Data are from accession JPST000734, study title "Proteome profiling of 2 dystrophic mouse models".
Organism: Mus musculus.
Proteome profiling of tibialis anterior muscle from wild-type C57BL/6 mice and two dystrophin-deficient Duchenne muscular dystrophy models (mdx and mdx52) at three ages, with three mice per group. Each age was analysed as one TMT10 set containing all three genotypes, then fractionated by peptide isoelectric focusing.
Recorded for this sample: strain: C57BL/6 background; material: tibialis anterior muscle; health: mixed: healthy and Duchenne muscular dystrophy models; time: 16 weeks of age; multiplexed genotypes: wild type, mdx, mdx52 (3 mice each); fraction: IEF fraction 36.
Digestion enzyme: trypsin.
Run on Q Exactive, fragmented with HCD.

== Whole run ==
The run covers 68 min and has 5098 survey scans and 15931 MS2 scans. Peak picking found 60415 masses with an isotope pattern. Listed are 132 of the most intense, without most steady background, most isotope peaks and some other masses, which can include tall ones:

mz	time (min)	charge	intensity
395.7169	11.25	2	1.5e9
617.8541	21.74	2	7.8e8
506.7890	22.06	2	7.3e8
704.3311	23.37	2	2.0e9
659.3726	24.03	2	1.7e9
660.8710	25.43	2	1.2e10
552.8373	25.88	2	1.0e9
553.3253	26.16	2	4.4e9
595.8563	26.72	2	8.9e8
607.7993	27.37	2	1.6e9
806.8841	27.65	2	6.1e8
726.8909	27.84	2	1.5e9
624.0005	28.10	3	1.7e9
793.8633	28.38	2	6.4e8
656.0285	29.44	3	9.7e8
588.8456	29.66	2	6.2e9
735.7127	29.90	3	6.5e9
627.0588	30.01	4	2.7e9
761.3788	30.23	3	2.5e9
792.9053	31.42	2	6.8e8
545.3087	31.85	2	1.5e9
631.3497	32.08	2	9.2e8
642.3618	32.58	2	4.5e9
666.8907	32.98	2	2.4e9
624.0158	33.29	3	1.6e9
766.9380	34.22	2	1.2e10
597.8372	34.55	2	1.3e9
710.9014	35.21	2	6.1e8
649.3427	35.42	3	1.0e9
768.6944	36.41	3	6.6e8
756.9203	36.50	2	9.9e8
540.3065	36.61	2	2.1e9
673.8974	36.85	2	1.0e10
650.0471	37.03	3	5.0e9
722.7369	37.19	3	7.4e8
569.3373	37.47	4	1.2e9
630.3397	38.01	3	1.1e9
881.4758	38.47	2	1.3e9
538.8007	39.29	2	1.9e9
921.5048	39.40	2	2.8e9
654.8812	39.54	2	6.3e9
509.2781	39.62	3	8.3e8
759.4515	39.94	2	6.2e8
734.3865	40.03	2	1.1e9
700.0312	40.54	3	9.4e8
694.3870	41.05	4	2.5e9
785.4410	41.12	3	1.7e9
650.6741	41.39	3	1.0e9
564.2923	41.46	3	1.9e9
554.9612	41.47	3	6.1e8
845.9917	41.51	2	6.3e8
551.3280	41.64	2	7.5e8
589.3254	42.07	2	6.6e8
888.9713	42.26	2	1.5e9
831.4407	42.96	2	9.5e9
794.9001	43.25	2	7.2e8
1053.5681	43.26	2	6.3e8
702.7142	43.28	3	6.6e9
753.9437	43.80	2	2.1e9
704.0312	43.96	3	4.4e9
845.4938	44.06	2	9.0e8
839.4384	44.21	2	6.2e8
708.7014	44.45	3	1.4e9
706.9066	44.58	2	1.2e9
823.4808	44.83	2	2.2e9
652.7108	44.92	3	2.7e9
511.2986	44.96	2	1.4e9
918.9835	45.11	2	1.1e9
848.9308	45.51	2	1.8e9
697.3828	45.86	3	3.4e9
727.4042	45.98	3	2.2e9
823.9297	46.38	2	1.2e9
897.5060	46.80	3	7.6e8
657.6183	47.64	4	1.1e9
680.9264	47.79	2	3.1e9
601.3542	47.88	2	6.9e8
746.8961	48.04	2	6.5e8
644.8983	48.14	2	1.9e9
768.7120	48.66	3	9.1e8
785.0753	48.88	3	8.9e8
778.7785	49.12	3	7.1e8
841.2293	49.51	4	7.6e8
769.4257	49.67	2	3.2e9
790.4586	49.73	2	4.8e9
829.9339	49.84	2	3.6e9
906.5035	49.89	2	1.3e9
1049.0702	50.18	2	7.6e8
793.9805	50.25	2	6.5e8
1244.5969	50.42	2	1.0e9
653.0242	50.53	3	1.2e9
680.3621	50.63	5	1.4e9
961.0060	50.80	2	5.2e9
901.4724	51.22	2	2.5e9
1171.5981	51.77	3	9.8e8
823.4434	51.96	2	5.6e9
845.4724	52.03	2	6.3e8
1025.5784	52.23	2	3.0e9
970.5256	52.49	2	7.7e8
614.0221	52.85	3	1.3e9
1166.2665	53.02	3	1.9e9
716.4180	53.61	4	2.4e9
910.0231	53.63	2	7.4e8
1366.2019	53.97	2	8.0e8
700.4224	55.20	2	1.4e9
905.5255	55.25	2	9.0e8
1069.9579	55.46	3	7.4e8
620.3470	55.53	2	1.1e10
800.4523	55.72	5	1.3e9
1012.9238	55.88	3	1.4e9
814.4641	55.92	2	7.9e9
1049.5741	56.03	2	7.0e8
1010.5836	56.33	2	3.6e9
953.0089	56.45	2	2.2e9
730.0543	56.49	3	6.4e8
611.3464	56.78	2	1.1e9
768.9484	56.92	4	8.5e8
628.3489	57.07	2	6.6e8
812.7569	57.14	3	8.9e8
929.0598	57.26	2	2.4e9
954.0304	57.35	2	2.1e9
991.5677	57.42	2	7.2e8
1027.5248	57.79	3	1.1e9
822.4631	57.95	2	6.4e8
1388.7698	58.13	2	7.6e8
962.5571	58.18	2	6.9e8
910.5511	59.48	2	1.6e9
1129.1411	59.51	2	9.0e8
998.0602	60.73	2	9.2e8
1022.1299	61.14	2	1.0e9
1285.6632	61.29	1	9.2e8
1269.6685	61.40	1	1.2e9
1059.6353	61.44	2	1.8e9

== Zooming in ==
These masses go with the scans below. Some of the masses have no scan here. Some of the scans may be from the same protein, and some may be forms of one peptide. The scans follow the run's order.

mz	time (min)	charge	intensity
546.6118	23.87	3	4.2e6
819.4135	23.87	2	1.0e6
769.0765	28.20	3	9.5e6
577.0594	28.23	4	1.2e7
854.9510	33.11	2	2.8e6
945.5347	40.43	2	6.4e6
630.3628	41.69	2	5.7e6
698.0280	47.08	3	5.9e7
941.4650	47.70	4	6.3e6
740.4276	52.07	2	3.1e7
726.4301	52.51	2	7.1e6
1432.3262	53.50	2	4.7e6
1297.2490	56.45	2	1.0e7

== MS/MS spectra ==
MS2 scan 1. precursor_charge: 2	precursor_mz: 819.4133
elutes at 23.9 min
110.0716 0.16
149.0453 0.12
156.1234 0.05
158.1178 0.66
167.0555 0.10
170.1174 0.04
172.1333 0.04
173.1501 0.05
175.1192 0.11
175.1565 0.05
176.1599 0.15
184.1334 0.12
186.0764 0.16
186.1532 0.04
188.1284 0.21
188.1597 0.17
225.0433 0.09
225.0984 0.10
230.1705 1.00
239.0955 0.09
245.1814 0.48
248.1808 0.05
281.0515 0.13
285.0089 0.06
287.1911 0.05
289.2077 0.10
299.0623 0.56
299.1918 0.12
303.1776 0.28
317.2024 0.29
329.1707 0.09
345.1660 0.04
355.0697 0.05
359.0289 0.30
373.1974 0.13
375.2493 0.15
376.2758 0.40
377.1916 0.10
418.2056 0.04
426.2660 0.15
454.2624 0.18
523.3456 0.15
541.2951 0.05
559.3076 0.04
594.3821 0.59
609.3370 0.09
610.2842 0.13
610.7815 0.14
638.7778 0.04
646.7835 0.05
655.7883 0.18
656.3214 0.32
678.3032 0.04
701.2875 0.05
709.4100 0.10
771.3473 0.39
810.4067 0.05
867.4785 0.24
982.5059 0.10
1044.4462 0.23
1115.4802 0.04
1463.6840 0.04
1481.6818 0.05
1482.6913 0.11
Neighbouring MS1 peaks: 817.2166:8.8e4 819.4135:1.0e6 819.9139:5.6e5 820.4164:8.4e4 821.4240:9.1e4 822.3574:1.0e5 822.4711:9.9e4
Rank 1: (tmt)-SHSDN(deam)GTDAFK(tmt)
Certainty: 99%
Source protein: Sorbin and SH3 domain-containing protein 2 (Sorbs2, Q3UTJ2)
Interpreted peaks: 230.17 (whole tag); 594.38 (y(3)); 376.28 (y(1)); 771.35 (b(5)); 656.32 (b(4)); 317.20 (b(1)); 867.48 (y(6)); 1044.45 (b(8)); 454.26 (b(2)); 110.07 (immonium H); 523.35 (y(2)); 426.27 (a(2)); 982.51 (y(7)); 289.21 (a(1)); 709.41 (y(4)); 541.30 (b(3)); 810.41 (precursor-H2O^2+); 1115.48 (b(9))

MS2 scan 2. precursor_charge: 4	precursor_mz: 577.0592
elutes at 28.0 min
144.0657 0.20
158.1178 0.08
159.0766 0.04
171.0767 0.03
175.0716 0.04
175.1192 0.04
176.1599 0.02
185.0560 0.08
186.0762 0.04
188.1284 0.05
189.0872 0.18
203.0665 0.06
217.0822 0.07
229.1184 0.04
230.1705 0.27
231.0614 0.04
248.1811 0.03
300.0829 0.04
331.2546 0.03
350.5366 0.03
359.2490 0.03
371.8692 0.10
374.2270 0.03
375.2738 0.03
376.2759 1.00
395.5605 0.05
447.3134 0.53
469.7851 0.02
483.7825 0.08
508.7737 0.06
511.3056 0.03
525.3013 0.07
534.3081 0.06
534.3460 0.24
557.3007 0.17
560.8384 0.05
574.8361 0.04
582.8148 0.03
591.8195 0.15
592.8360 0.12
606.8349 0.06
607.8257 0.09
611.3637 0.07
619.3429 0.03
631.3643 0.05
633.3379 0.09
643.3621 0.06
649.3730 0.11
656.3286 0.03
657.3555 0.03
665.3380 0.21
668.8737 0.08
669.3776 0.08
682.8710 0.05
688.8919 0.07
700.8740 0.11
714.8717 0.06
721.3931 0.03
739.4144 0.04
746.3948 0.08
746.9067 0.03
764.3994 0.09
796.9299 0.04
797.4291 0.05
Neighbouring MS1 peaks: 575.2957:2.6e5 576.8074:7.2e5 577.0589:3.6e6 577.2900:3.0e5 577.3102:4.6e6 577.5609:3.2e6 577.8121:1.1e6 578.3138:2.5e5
Rank 1: DTPPK(tmt)REEM(ox)VLDDSAK(tmt)
Certainty: 98%
Source protein: Sarcoplasmic/endoplasmic reticulum calcium ATPase 1 (Atp2a1, Q8R429)
Interpreted peaks: 376.28 (y(1)); 447.31 (y(2)); 230.17 (whole tag); 534.35 (y(3)); 665.34 (b(9)^2+); 189.09 (a(2)); 591.82 (b(8)^2+); 649.37 (y(4)); 764.40 (y(5)); 746.39 (y(5)-H2O); 185.06 (internal DS-H2O); 217.08 (b(2)); 203.07 (internal DS); 714.87 (b(10)^2+); 631.36 (y(4)-H2O); 159.08 (internal SA); 231.06 (internal DD); 229.12 (internal LD); 175.07 (internal DS-CO); 359.25 (y(1)-NH3); 656.33 (b(9)-H2O^2+); 582.81 (b(8)-H2O^2+)

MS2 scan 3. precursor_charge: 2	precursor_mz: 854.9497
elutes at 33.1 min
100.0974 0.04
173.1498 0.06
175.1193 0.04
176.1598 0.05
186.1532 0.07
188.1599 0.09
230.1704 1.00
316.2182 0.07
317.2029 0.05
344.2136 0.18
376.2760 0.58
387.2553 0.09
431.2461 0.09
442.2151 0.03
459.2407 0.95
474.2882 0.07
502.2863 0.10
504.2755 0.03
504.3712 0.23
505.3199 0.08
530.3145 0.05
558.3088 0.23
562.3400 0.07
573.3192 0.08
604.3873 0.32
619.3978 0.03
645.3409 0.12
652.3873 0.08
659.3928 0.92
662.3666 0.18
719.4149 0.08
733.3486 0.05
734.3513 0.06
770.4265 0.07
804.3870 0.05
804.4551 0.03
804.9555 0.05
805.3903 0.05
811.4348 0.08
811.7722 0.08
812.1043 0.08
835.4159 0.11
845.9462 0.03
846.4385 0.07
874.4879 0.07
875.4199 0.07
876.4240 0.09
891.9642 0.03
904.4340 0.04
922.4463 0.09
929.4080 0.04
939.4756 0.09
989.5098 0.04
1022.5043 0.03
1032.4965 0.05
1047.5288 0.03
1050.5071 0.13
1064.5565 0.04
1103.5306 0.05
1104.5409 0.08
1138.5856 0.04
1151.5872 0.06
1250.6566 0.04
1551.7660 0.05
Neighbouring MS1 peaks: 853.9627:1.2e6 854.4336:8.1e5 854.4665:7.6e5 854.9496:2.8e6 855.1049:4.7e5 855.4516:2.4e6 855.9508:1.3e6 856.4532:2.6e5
Rank 1: (tmt)-NDVSW(kyn)SQPGEK(tmt)
Certainty: 90%
Source protein: Phosphatidylinositol-binding clathrin assembly protein (Picalm, Q7M6Y3)
Interpreted peaks: 230.17 (whole tag); 459.24 (b(2)); 659.39 (y(4)); 376.28 (y(1)); 558.31 (b(3)); 344.21 (b(1)); 1050.51 (b(7)); 645.34 (b(4)); 835.42 (b(5)); 922.45 (b(6)); 431.25 (a(2)); 505.32 (y(2)); 770.43 (y(5)-NH3); 846.44 (precursor-NH3^2+); 562.34 (y(3)); 316.22 (a(1)); 874.49 (y(6)); 1151.59 (y(8)); 1032.50 (b(7)-H2O); 530.31 (a(3)); 904.43 (b(6)-H2O); 1250.66 (y(9)); 1064.56 (y(7)); 1047.53 (y(7)-NH3); 845.95 (precursor-H2O^2+); 442.22 (b(2)-NH3); 1022.50 (a(7))

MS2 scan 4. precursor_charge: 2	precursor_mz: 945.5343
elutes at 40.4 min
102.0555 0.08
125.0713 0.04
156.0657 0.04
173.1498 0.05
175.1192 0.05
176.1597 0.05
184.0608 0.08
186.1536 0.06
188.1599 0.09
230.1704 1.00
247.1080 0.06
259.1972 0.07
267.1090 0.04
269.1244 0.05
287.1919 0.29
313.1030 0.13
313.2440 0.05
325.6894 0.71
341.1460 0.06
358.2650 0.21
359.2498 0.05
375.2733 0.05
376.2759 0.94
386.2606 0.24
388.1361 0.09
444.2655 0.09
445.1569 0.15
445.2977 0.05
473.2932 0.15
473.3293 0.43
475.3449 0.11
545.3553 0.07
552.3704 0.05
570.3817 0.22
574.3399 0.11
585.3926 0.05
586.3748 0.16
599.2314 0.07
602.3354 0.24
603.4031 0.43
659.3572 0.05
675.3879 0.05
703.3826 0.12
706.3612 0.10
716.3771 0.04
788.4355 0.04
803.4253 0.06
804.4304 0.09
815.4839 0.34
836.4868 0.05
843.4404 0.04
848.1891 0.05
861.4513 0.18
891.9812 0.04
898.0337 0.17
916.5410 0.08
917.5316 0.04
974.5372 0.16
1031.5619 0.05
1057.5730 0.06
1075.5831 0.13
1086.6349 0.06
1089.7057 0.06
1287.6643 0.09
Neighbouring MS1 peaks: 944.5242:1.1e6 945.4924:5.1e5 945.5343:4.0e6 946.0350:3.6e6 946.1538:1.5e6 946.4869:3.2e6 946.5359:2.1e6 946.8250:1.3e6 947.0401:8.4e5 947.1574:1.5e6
Rank 1: (tmt)-GVSETTGLTPDQVK(tmt)
Certainty: 99%
Source protein: Sarcoplasmic/endoplasmic reticulum calcium ATPase 1 (Atp2a1, Q8R429)
Interpreted peaks: 230.17 (whole tag); 376.28 (y(1)); 603.40 (y(3)); 815.48 (y(5)); 287.19 (b(1)); 386.26 (b(2)); 602.34 (b(4)); 358.27 (a(2)); 861.45 (b(7)); 974.54 (b(8)); 586.37 (y(3)-NH3); 473.29 (b(3)); 1075.58 (b(9)); 703.38 (b(5)); 574.34 (a(4)); 475.34 (y(2)); 1287.66 (b(11)); 804.43 (b(6)); 102.06 (immonium E); 259.20 (a(1)); 1057.57 (b(9)-H2O); 1086.63 (y(8)); 341.15 (internal PDQ); 359.25 (y(1)-NH3); 675.39 (a(5)); 585.39 (y(3)-H2O); 445.30 (a(3)); 843.44 (b(7)-H2O)

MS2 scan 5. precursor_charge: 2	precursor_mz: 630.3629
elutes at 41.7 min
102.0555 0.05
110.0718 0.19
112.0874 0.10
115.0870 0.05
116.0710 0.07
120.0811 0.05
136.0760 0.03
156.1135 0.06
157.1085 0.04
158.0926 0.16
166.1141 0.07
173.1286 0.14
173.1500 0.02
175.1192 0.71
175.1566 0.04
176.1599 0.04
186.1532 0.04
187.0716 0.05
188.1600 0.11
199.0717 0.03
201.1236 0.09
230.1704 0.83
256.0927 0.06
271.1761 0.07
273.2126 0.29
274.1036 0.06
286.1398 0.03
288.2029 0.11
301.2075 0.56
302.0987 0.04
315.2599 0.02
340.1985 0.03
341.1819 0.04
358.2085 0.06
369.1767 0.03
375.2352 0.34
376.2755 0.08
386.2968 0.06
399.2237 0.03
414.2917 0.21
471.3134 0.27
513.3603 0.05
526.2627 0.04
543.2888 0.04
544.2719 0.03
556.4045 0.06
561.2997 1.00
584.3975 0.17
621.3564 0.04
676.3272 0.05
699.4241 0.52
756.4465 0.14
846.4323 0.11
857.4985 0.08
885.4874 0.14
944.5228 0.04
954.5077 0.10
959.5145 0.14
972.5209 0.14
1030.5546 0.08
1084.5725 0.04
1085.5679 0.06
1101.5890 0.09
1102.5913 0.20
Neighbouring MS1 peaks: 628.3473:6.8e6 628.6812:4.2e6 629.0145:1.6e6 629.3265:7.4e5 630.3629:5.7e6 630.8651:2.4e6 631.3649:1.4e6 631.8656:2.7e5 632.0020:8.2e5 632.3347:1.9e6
Rank 1: (tmt)-ALGLDGESIR
Certainty: 99%
Source protein: Zinc finger CCCH type containing 7B (Zc3h7b, F8VPP8)
Interpreted peaks: 561.30 (y(5)); 230.17 (whole tag); 175.12 (y(1)); 301.21 (b(1)); 699.42 (b(5)); 375.24 (y(3)); 273.21 (a(1)); 471.31 (b(3)); 414.29 (b(2)); 584.40 (b(4)); 158.09 (y(1)-NH3); 885.49 (b(7)); 173.13 (internal SI-CO); 972.52 (b(8)); 959.51 (y(9)); 756.45 (b(6)); 846.43 (y(8)); 288.20 (y(2)); 112.09 (immonium R-NH3); 954.51 (b(8)-H2O); 201.12 (internal SI); 857.50 (a(7)); 271.18 (y(2)-NH3); 358.21 (y(3)-NH3); 556.40 (a(4)); 386.30 (a(2)); 256.09 (internal GES-H2O); 274.10 (internal GES); 187.07 (internal GE); 102.06 (immonium E); 676.33 (y(6)); 543.29 (y(5)-H2O); 621.36 (precursor-H2O^2+); 944.52 (a(8)); 302.10 (internal DGE); 157.11 (y(1)-H2O); 286.14 (internal GLD); 399.22 (internal LGLD); 544.27 (y(5)-NH3)

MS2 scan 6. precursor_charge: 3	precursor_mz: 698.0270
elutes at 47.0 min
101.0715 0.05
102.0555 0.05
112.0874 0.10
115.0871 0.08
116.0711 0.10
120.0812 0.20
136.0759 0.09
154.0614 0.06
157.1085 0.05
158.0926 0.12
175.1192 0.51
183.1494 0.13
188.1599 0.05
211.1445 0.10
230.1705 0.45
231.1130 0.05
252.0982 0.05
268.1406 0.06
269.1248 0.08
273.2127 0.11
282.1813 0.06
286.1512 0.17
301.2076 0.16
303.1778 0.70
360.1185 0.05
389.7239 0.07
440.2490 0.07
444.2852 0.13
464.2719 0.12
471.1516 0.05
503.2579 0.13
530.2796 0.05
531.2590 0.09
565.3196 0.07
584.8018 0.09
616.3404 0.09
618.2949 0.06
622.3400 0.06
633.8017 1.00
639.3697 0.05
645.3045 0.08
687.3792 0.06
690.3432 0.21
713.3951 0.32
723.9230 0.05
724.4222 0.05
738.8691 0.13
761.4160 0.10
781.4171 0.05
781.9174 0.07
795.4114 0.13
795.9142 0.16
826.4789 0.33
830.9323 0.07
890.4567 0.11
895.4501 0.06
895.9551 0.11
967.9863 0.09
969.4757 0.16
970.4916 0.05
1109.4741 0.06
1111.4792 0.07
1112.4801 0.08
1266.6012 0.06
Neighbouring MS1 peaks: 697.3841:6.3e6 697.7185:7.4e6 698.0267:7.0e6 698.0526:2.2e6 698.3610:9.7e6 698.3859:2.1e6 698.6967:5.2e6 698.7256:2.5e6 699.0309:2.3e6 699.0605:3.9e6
Rank 1: (tmt)-AYTGREFDD(-h2o)LPLAEQR
Certainty: 45%
Alternative assignments: (tmt)-AYTGREFD(-h2o)DLPLAEQR (prob. 45%)
These differ only in where the modification sits.
Source protein: Sarcoplasmic/endoplasmic reticulum calcium ATPase 1 (Atp2a1, Q8R429)
Interpreted peaks, assuming the first: 633.80 (b(9)^2+); 303.18 (y(2)); 175.12 (y(1)); 230.17 (whole tag); 826.48 (y(7)); 713.40 (y(6)); 690.34 (b(10)^2+); 120.08 (immonium F); 286.15 (y(2)-NH3); 301.21 (b(1)); 795.91 (b(12)^2+ isotope); 183.15 (internal LP-CO); 795.41 (b(12)^2+); 503.26 (y(4)); 738.87 (b(11)^2+); 158.09 (y(1)-NH3); 464.27 (b(2)); 895.96 (b(14)^2+ isotope); 273.21 (a(1)); 890.46 (b(6)-NH3); 112.09 (immonium R-NH3); 761.42 (b(5)-NH3); 211.14 (internal LP); 616.34 (y(5)); 136.08 (immonium Y); 830.93 (b(13)^2+); 389.72 (b(5)^2+); 565.32 (b(3)); 282.18 (internal PLA); 1266.60 (b(9)); 622.34 (b(4)); 895.45 (b(14)^2+); 157.11 (y(1)-H2O); 360.12 (internal FDD(-h2o)); 101.07 (immonium Q); 102.06 (immonium E)

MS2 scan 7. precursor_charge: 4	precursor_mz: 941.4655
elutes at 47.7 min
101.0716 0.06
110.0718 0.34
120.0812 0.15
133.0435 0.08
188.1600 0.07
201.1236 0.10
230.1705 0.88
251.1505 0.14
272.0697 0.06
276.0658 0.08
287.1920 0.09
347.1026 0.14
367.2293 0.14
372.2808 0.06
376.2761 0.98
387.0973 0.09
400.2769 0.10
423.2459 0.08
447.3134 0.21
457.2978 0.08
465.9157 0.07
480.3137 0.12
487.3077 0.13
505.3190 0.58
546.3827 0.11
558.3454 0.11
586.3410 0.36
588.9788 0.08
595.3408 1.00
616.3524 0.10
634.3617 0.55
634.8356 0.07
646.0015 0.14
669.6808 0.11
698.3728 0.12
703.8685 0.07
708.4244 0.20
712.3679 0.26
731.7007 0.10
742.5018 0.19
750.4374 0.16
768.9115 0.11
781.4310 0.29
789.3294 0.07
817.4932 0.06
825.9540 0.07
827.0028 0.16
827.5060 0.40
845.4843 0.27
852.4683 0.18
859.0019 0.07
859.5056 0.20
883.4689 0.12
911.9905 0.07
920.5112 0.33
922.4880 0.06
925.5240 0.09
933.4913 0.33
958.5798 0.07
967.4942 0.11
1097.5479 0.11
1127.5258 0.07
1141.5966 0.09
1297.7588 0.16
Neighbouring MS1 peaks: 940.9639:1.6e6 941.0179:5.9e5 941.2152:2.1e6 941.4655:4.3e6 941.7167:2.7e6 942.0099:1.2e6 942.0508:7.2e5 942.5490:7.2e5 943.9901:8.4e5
Rank 1: (tmt)-HIDIHPENTHILDGNAADLQAEC(cam)DAFEEK(tmt) via the M+2 peak
Certainty: 90%
Alternative assignments: (tmt)-HIDIHPENTHILDGN(deam)AADLQAEC(cam)DAFEEK(tmt) via the M+1 peak (prob. 5%)
The extra dalton could be deamidation or an isotope peak.
Source protein: Glucosamine-6-phosphate deaminase 1 (Gnpda1, O88958)
Interpreted peaks, assuming the first: 595.34 (b(3)); 376.28 (y(1)); 230.17 (whole tag); 505.32 (y(2)); 634.36 (y(3)); 110.07 (immonium H); 781.43 (y(4)); 845.48 (b(5)); 712.37 (b(10)^2+); 708.42 (b(4)); 852.47 (y(5)); 120.08 (immonium F); 251.15 (internal IH); 646.00 (b(15)^3+); 347.10 (internal C(cam)DA); 367.23 (b(1)); 487.31 (y(2)-H2O); 480.31 (b(2)); 967.49 (y(6)); 669.68 (b(16)^3+); 768.91 (b(11)^2+); 731.70 (b(18)^3+); 616.35 (y(3)-H2O); 276.07 (internal C(cam)D); 423.25 (b(5)^2+); 588.98 (b(13)^3+); 133.04 (immonium C(cam)); 634.84 (b(9)-H2O^2+); 1127.53 (y(7)); 817.49 (a(5)); 101.07 (immonium Q)

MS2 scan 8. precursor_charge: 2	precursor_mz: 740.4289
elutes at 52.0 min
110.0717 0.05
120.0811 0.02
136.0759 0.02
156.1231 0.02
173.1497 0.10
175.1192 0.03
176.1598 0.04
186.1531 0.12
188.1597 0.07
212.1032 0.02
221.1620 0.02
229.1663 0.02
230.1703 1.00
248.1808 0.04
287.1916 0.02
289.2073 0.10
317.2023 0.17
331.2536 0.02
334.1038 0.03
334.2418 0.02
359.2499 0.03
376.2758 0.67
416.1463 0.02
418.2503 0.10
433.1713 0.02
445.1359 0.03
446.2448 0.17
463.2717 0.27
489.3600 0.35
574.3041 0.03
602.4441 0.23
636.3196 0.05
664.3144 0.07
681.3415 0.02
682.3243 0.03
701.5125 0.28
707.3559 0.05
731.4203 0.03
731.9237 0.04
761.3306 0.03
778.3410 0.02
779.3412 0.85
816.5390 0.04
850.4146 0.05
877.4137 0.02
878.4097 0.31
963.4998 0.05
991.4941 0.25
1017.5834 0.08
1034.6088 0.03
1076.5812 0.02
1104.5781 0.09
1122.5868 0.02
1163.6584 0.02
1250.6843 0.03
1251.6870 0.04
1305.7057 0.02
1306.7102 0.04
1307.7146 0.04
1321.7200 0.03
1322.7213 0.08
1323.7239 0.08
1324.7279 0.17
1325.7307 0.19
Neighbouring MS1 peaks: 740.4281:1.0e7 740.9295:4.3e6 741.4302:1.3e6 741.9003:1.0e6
Rank 1: (tmt)-SEW(diox)DVLLK(tmt)
Certainty: 90%
Source protein: S-adenosylmethionine decarboxylase proenzyme 1 (Amd1, P0DMN7) (or a close relative)
Interpreted peaks: 230.17 (whole tag); 779.34 (b(4)); 376.28 (y(1)); 489.36 (y(2)); 878.41 (b(5)); 701.51 (y(4)); 991.49 (b(6)); 602.44 (y(3)); 317.20 (b(1)); 446.24 (b(2)); 289.21 (a(1)); 418.25 (a(2)); 1104.58 (b(7)); 1017.58 (y(6)-NH3); 664.31 (b(3)); 850.41 (a(5)); 636.32 (a(3)); 963.50 (a(6)); 816.54 (y(5)); 731.92 (precursor-H2O^2+ isotope); 731.42 (precursor-H2O^2+); 359.25 (y(1)-NH3); 1034.61 (y(6)); 334.10 (internal W(diox)D); 761.33 (b(4)-H2O); 1163.66 (y(7)); 433.17 (internal W(diox)DV); 1076.58 (a(7))

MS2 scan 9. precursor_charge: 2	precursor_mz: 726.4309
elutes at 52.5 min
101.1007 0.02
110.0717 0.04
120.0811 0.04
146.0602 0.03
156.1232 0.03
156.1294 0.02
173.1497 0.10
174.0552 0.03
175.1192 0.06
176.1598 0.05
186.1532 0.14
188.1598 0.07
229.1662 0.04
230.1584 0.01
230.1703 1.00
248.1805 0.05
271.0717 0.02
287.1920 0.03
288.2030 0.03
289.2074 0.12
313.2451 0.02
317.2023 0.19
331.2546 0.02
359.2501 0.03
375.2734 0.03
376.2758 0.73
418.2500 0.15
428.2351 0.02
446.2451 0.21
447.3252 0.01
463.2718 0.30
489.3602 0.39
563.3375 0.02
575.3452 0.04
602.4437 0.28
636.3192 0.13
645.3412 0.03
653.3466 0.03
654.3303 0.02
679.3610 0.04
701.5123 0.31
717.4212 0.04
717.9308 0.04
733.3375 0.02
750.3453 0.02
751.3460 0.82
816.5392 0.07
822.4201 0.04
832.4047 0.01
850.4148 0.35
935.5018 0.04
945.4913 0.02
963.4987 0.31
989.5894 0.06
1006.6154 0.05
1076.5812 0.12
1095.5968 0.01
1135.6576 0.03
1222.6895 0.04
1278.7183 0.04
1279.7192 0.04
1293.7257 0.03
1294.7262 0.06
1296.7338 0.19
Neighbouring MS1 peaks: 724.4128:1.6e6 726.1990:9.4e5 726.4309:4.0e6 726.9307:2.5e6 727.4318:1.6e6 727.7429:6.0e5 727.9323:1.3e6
Against scan 8, the neutral mass is about 28.00 Da lighter. The peaks in common include that scan's b(1), b(2), y(1), y(2), y(3), y(4) and y(5). Shifted by that mass: scan 8's b(3) to 636.32, b(4) to 751.35, b(5) to 850.41, b(6) to 963.50, b(7) to 1076.58.
Rank 1: (tmt)-SEW(kyn)DVLLK(tmt)
Certainty: 90%
Source protein: S-adenosylmethionine decarboxylase proenzyme 1 (Amd1, P0DMN7) (or a close relative)
Interpreted peaks: 230.17 (whole tag); 751.35 (b(4)); 376.28 (y(1)); 489.36 (y(2)); 850.41 (b(5)); 963.50 (b(6)); 701.51 (y(4)); 602.44 (y(3)); 446.25 (b(2)); 317.20 (b(1)); 418.25 (a(2)); 636.32 (b(3)); 1076.58 (b(7)); 289.21 (a(1)); 816.54 (y(5)); 989.59 (y(6)-NH3); 1006.62 (y(6)); 822.42 (a(5)); 717.42 (precursor-H2O^2+); 935.50 (a(6)); 359.25 (y(1)-NH3); 1135.66 (y(7)); 945.49 (b(6)-H2O); 733.34 (b(4)-H2O); 428.24 (b(2)-H2O); 832.40 (b(5)-H2O)

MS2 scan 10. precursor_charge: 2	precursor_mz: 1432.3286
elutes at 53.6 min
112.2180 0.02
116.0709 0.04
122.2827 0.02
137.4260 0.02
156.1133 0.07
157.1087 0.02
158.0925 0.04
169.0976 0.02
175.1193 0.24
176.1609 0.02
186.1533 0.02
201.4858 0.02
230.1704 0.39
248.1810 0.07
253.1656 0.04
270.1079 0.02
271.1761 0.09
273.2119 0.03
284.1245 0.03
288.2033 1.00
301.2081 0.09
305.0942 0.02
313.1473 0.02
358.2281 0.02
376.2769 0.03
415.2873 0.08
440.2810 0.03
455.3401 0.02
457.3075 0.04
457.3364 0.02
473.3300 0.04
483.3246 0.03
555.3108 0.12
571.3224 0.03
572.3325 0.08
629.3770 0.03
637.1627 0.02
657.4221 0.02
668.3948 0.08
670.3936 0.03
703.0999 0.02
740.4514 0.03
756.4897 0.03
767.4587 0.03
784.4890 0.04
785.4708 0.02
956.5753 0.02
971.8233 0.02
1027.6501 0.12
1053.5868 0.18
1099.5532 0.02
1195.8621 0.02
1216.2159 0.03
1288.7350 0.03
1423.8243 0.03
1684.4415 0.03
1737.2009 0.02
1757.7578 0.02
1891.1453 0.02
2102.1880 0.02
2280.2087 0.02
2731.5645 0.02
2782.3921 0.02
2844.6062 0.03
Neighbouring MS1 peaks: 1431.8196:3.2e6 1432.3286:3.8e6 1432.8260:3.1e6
Rank 1: (tmt)-ARDIVPGDIVEVAVGDK(tmt)VPADIR via the M+1 peak
Certainty: 65%
Alternative assignments: (tmt)-ARDIVPGDIVEVAVGDK(tmt)VPADLR via the M+1 peak (prob. 25%)
Mass alone cannot separate the I and L versions.
Source protein: Sarcoplasmic/endoplasmic reticulum calcium ATPase 1 (Atp2a1, Q8R429) (or a close relative)
Interpreted peaks, assuming the first: 288.20 (y(2)); 230.17 (whole tag); 175.12 (y(1)); 1053.59 (b(8)); 1027.65 (y(7)); 555.31 (b(3)-NH3); 301.21 (b(1)); 271.18 (y(2)-NH3); 668.39 (b(4)-NH3); 572.33 (b(3)); 784.49 (b(5)); 158.09 (y(1)-NH3); 457.31 (b(2)); 670.39 (y(6)); 273.21 (a(1)); 571.32 (y(5)); 756.49 (a(5)); 284.12 (internal PAD); 767.46 (b(5)-NH3); 440.28 (b(2)-NH3); 457.34 (internal K(tmt)V); 270.11 (internal PGD); 169.10 (internal PA); 157.11 (y(1)-H2O)

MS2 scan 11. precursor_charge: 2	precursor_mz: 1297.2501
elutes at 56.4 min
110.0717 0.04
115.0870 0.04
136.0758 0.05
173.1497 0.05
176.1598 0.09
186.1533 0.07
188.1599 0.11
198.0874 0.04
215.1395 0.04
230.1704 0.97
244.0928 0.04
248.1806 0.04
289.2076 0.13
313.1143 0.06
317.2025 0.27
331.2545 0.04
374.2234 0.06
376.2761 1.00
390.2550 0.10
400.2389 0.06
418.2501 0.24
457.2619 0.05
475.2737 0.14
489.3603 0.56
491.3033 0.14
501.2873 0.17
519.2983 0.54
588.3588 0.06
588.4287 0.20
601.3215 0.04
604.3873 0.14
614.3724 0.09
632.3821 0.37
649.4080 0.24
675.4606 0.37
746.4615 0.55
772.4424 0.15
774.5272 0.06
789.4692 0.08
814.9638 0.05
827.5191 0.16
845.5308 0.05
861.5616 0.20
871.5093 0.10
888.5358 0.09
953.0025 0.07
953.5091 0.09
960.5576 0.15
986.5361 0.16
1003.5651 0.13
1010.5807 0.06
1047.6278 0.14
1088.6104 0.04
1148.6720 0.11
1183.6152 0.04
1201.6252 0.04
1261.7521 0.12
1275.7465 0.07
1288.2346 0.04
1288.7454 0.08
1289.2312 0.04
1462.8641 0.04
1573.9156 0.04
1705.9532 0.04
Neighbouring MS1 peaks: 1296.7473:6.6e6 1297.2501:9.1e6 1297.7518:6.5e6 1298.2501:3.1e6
Rank 1: (tmt)-STTLRVDQ(deam)SILTGESVSVIK(tmt) via the M+1 peak
Certainty: 90%
Source protein: Sarcoplasmic/endoplasmic reticulum calcium ATPase 1 (Atp2a1, Q8R429) (or a close relative)
Interpreted peaks: 376.28 (y(1)); 230.17 (whole tag); 489.36 (y(2)); 519.30 (b(3)); 675.46 (y(4)); 632.38 (b(4)); 317.20 (b(1)); 418.25 (b(2)); 588.43 (y(3)); 861.56 (y(6)); 501.29 (b(3)-H2O); 604.39 (a(4)); 1047.63 (y(8)); 491.30 (a(3)); 289.21 (a(1)); 1261.75 (y(10)); 1148.67 (y(9)); 390.26 (a(2)); 614.37 (b(4)-H2O); 1288.75 (precursor-NH3^2+ isotope); 400.24 (b(2)-H2O); 774.53 (y(5)); 215.14 (internal TL); 1201.63 (b(9)-NH3); 1705.95 (y(14)); 1288.23 (precursor-NH3^2+)

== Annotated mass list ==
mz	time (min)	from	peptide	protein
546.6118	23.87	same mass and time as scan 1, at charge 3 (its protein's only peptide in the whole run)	(tmt)-SHSDN(deam)GTDAFK(tmt)	Sorbs2 (rests on one peptide)
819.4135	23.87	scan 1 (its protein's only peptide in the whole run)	(tmt)-SHSDN(deam)GTDAFK(tmt)	Sorbs2 (rests on one peptide)
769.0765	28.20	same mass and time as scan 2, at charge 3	DTPPK(tmt)REEM(ox)VLDDSAK(tmt)	Atp2a1
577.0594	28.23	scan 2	DTPPK(tmt)REEM(ox)VLDDSAK(tmt)	Atp2a1
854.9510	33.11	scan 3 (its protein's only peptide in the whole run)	(tmt)-NDVSW(kyn)SQPGEK(tmt)	Picalm (rests on one peptide)
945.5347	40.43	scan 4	(tmt)-GVSETTGLTPDQVK(tmt)	Atp2a1
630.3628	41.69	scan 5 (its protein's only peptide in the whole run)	(tmt)-ALGLDGESIR	Zc3h7b (rests on one peptide)
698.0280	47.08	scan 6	(tmt)-AYTGREFDD(-h2o)LPLAEQR (site uncertain)	Atp2a1
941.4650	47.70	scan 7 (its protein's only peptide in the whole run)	(tmt)-HIDIHPENTHILDGNAADLQAEC(cam)DAFEEK(tmt) via the M+2 peak	Gnpda1 (rests on one peptide)
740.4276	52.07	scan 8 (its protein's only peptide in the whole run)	(tmt)-SEW(diox)DVLLK(tmt)	Amd1 (or a close relative) (rests on one peptide)
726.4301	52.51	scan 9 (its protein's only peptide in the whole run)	(tmt)-SEW(kyn)DVLLK(tmt)	Amd1 (or a close relative) (rests on one peptide)
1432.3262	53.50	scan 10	(tmt)-ARDIVPGDIVEVAVGDK(tmt)VPADIR via the M+1 peak (I or L uncertain)	Atp2a1 (or a close relative)
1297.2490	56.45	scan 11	(tmt)-STTLRVDQ(deam)SILTGESVSVIK(tmt) via the M+1 peak	Atp2a1 (or a close relative)

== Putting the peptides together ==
- Scans 2, 4, 6, 10 and 11: 5 peptides of Sarcoplasmic/endoplasmic reticulum calcium ATPase 1 (Atp2a1, Q8R429). These scans cover residues 17-30, 142-164, 170-189, 568-583 and 652-667 of its 994 residues. 2 of the peptides could also come from a close relative.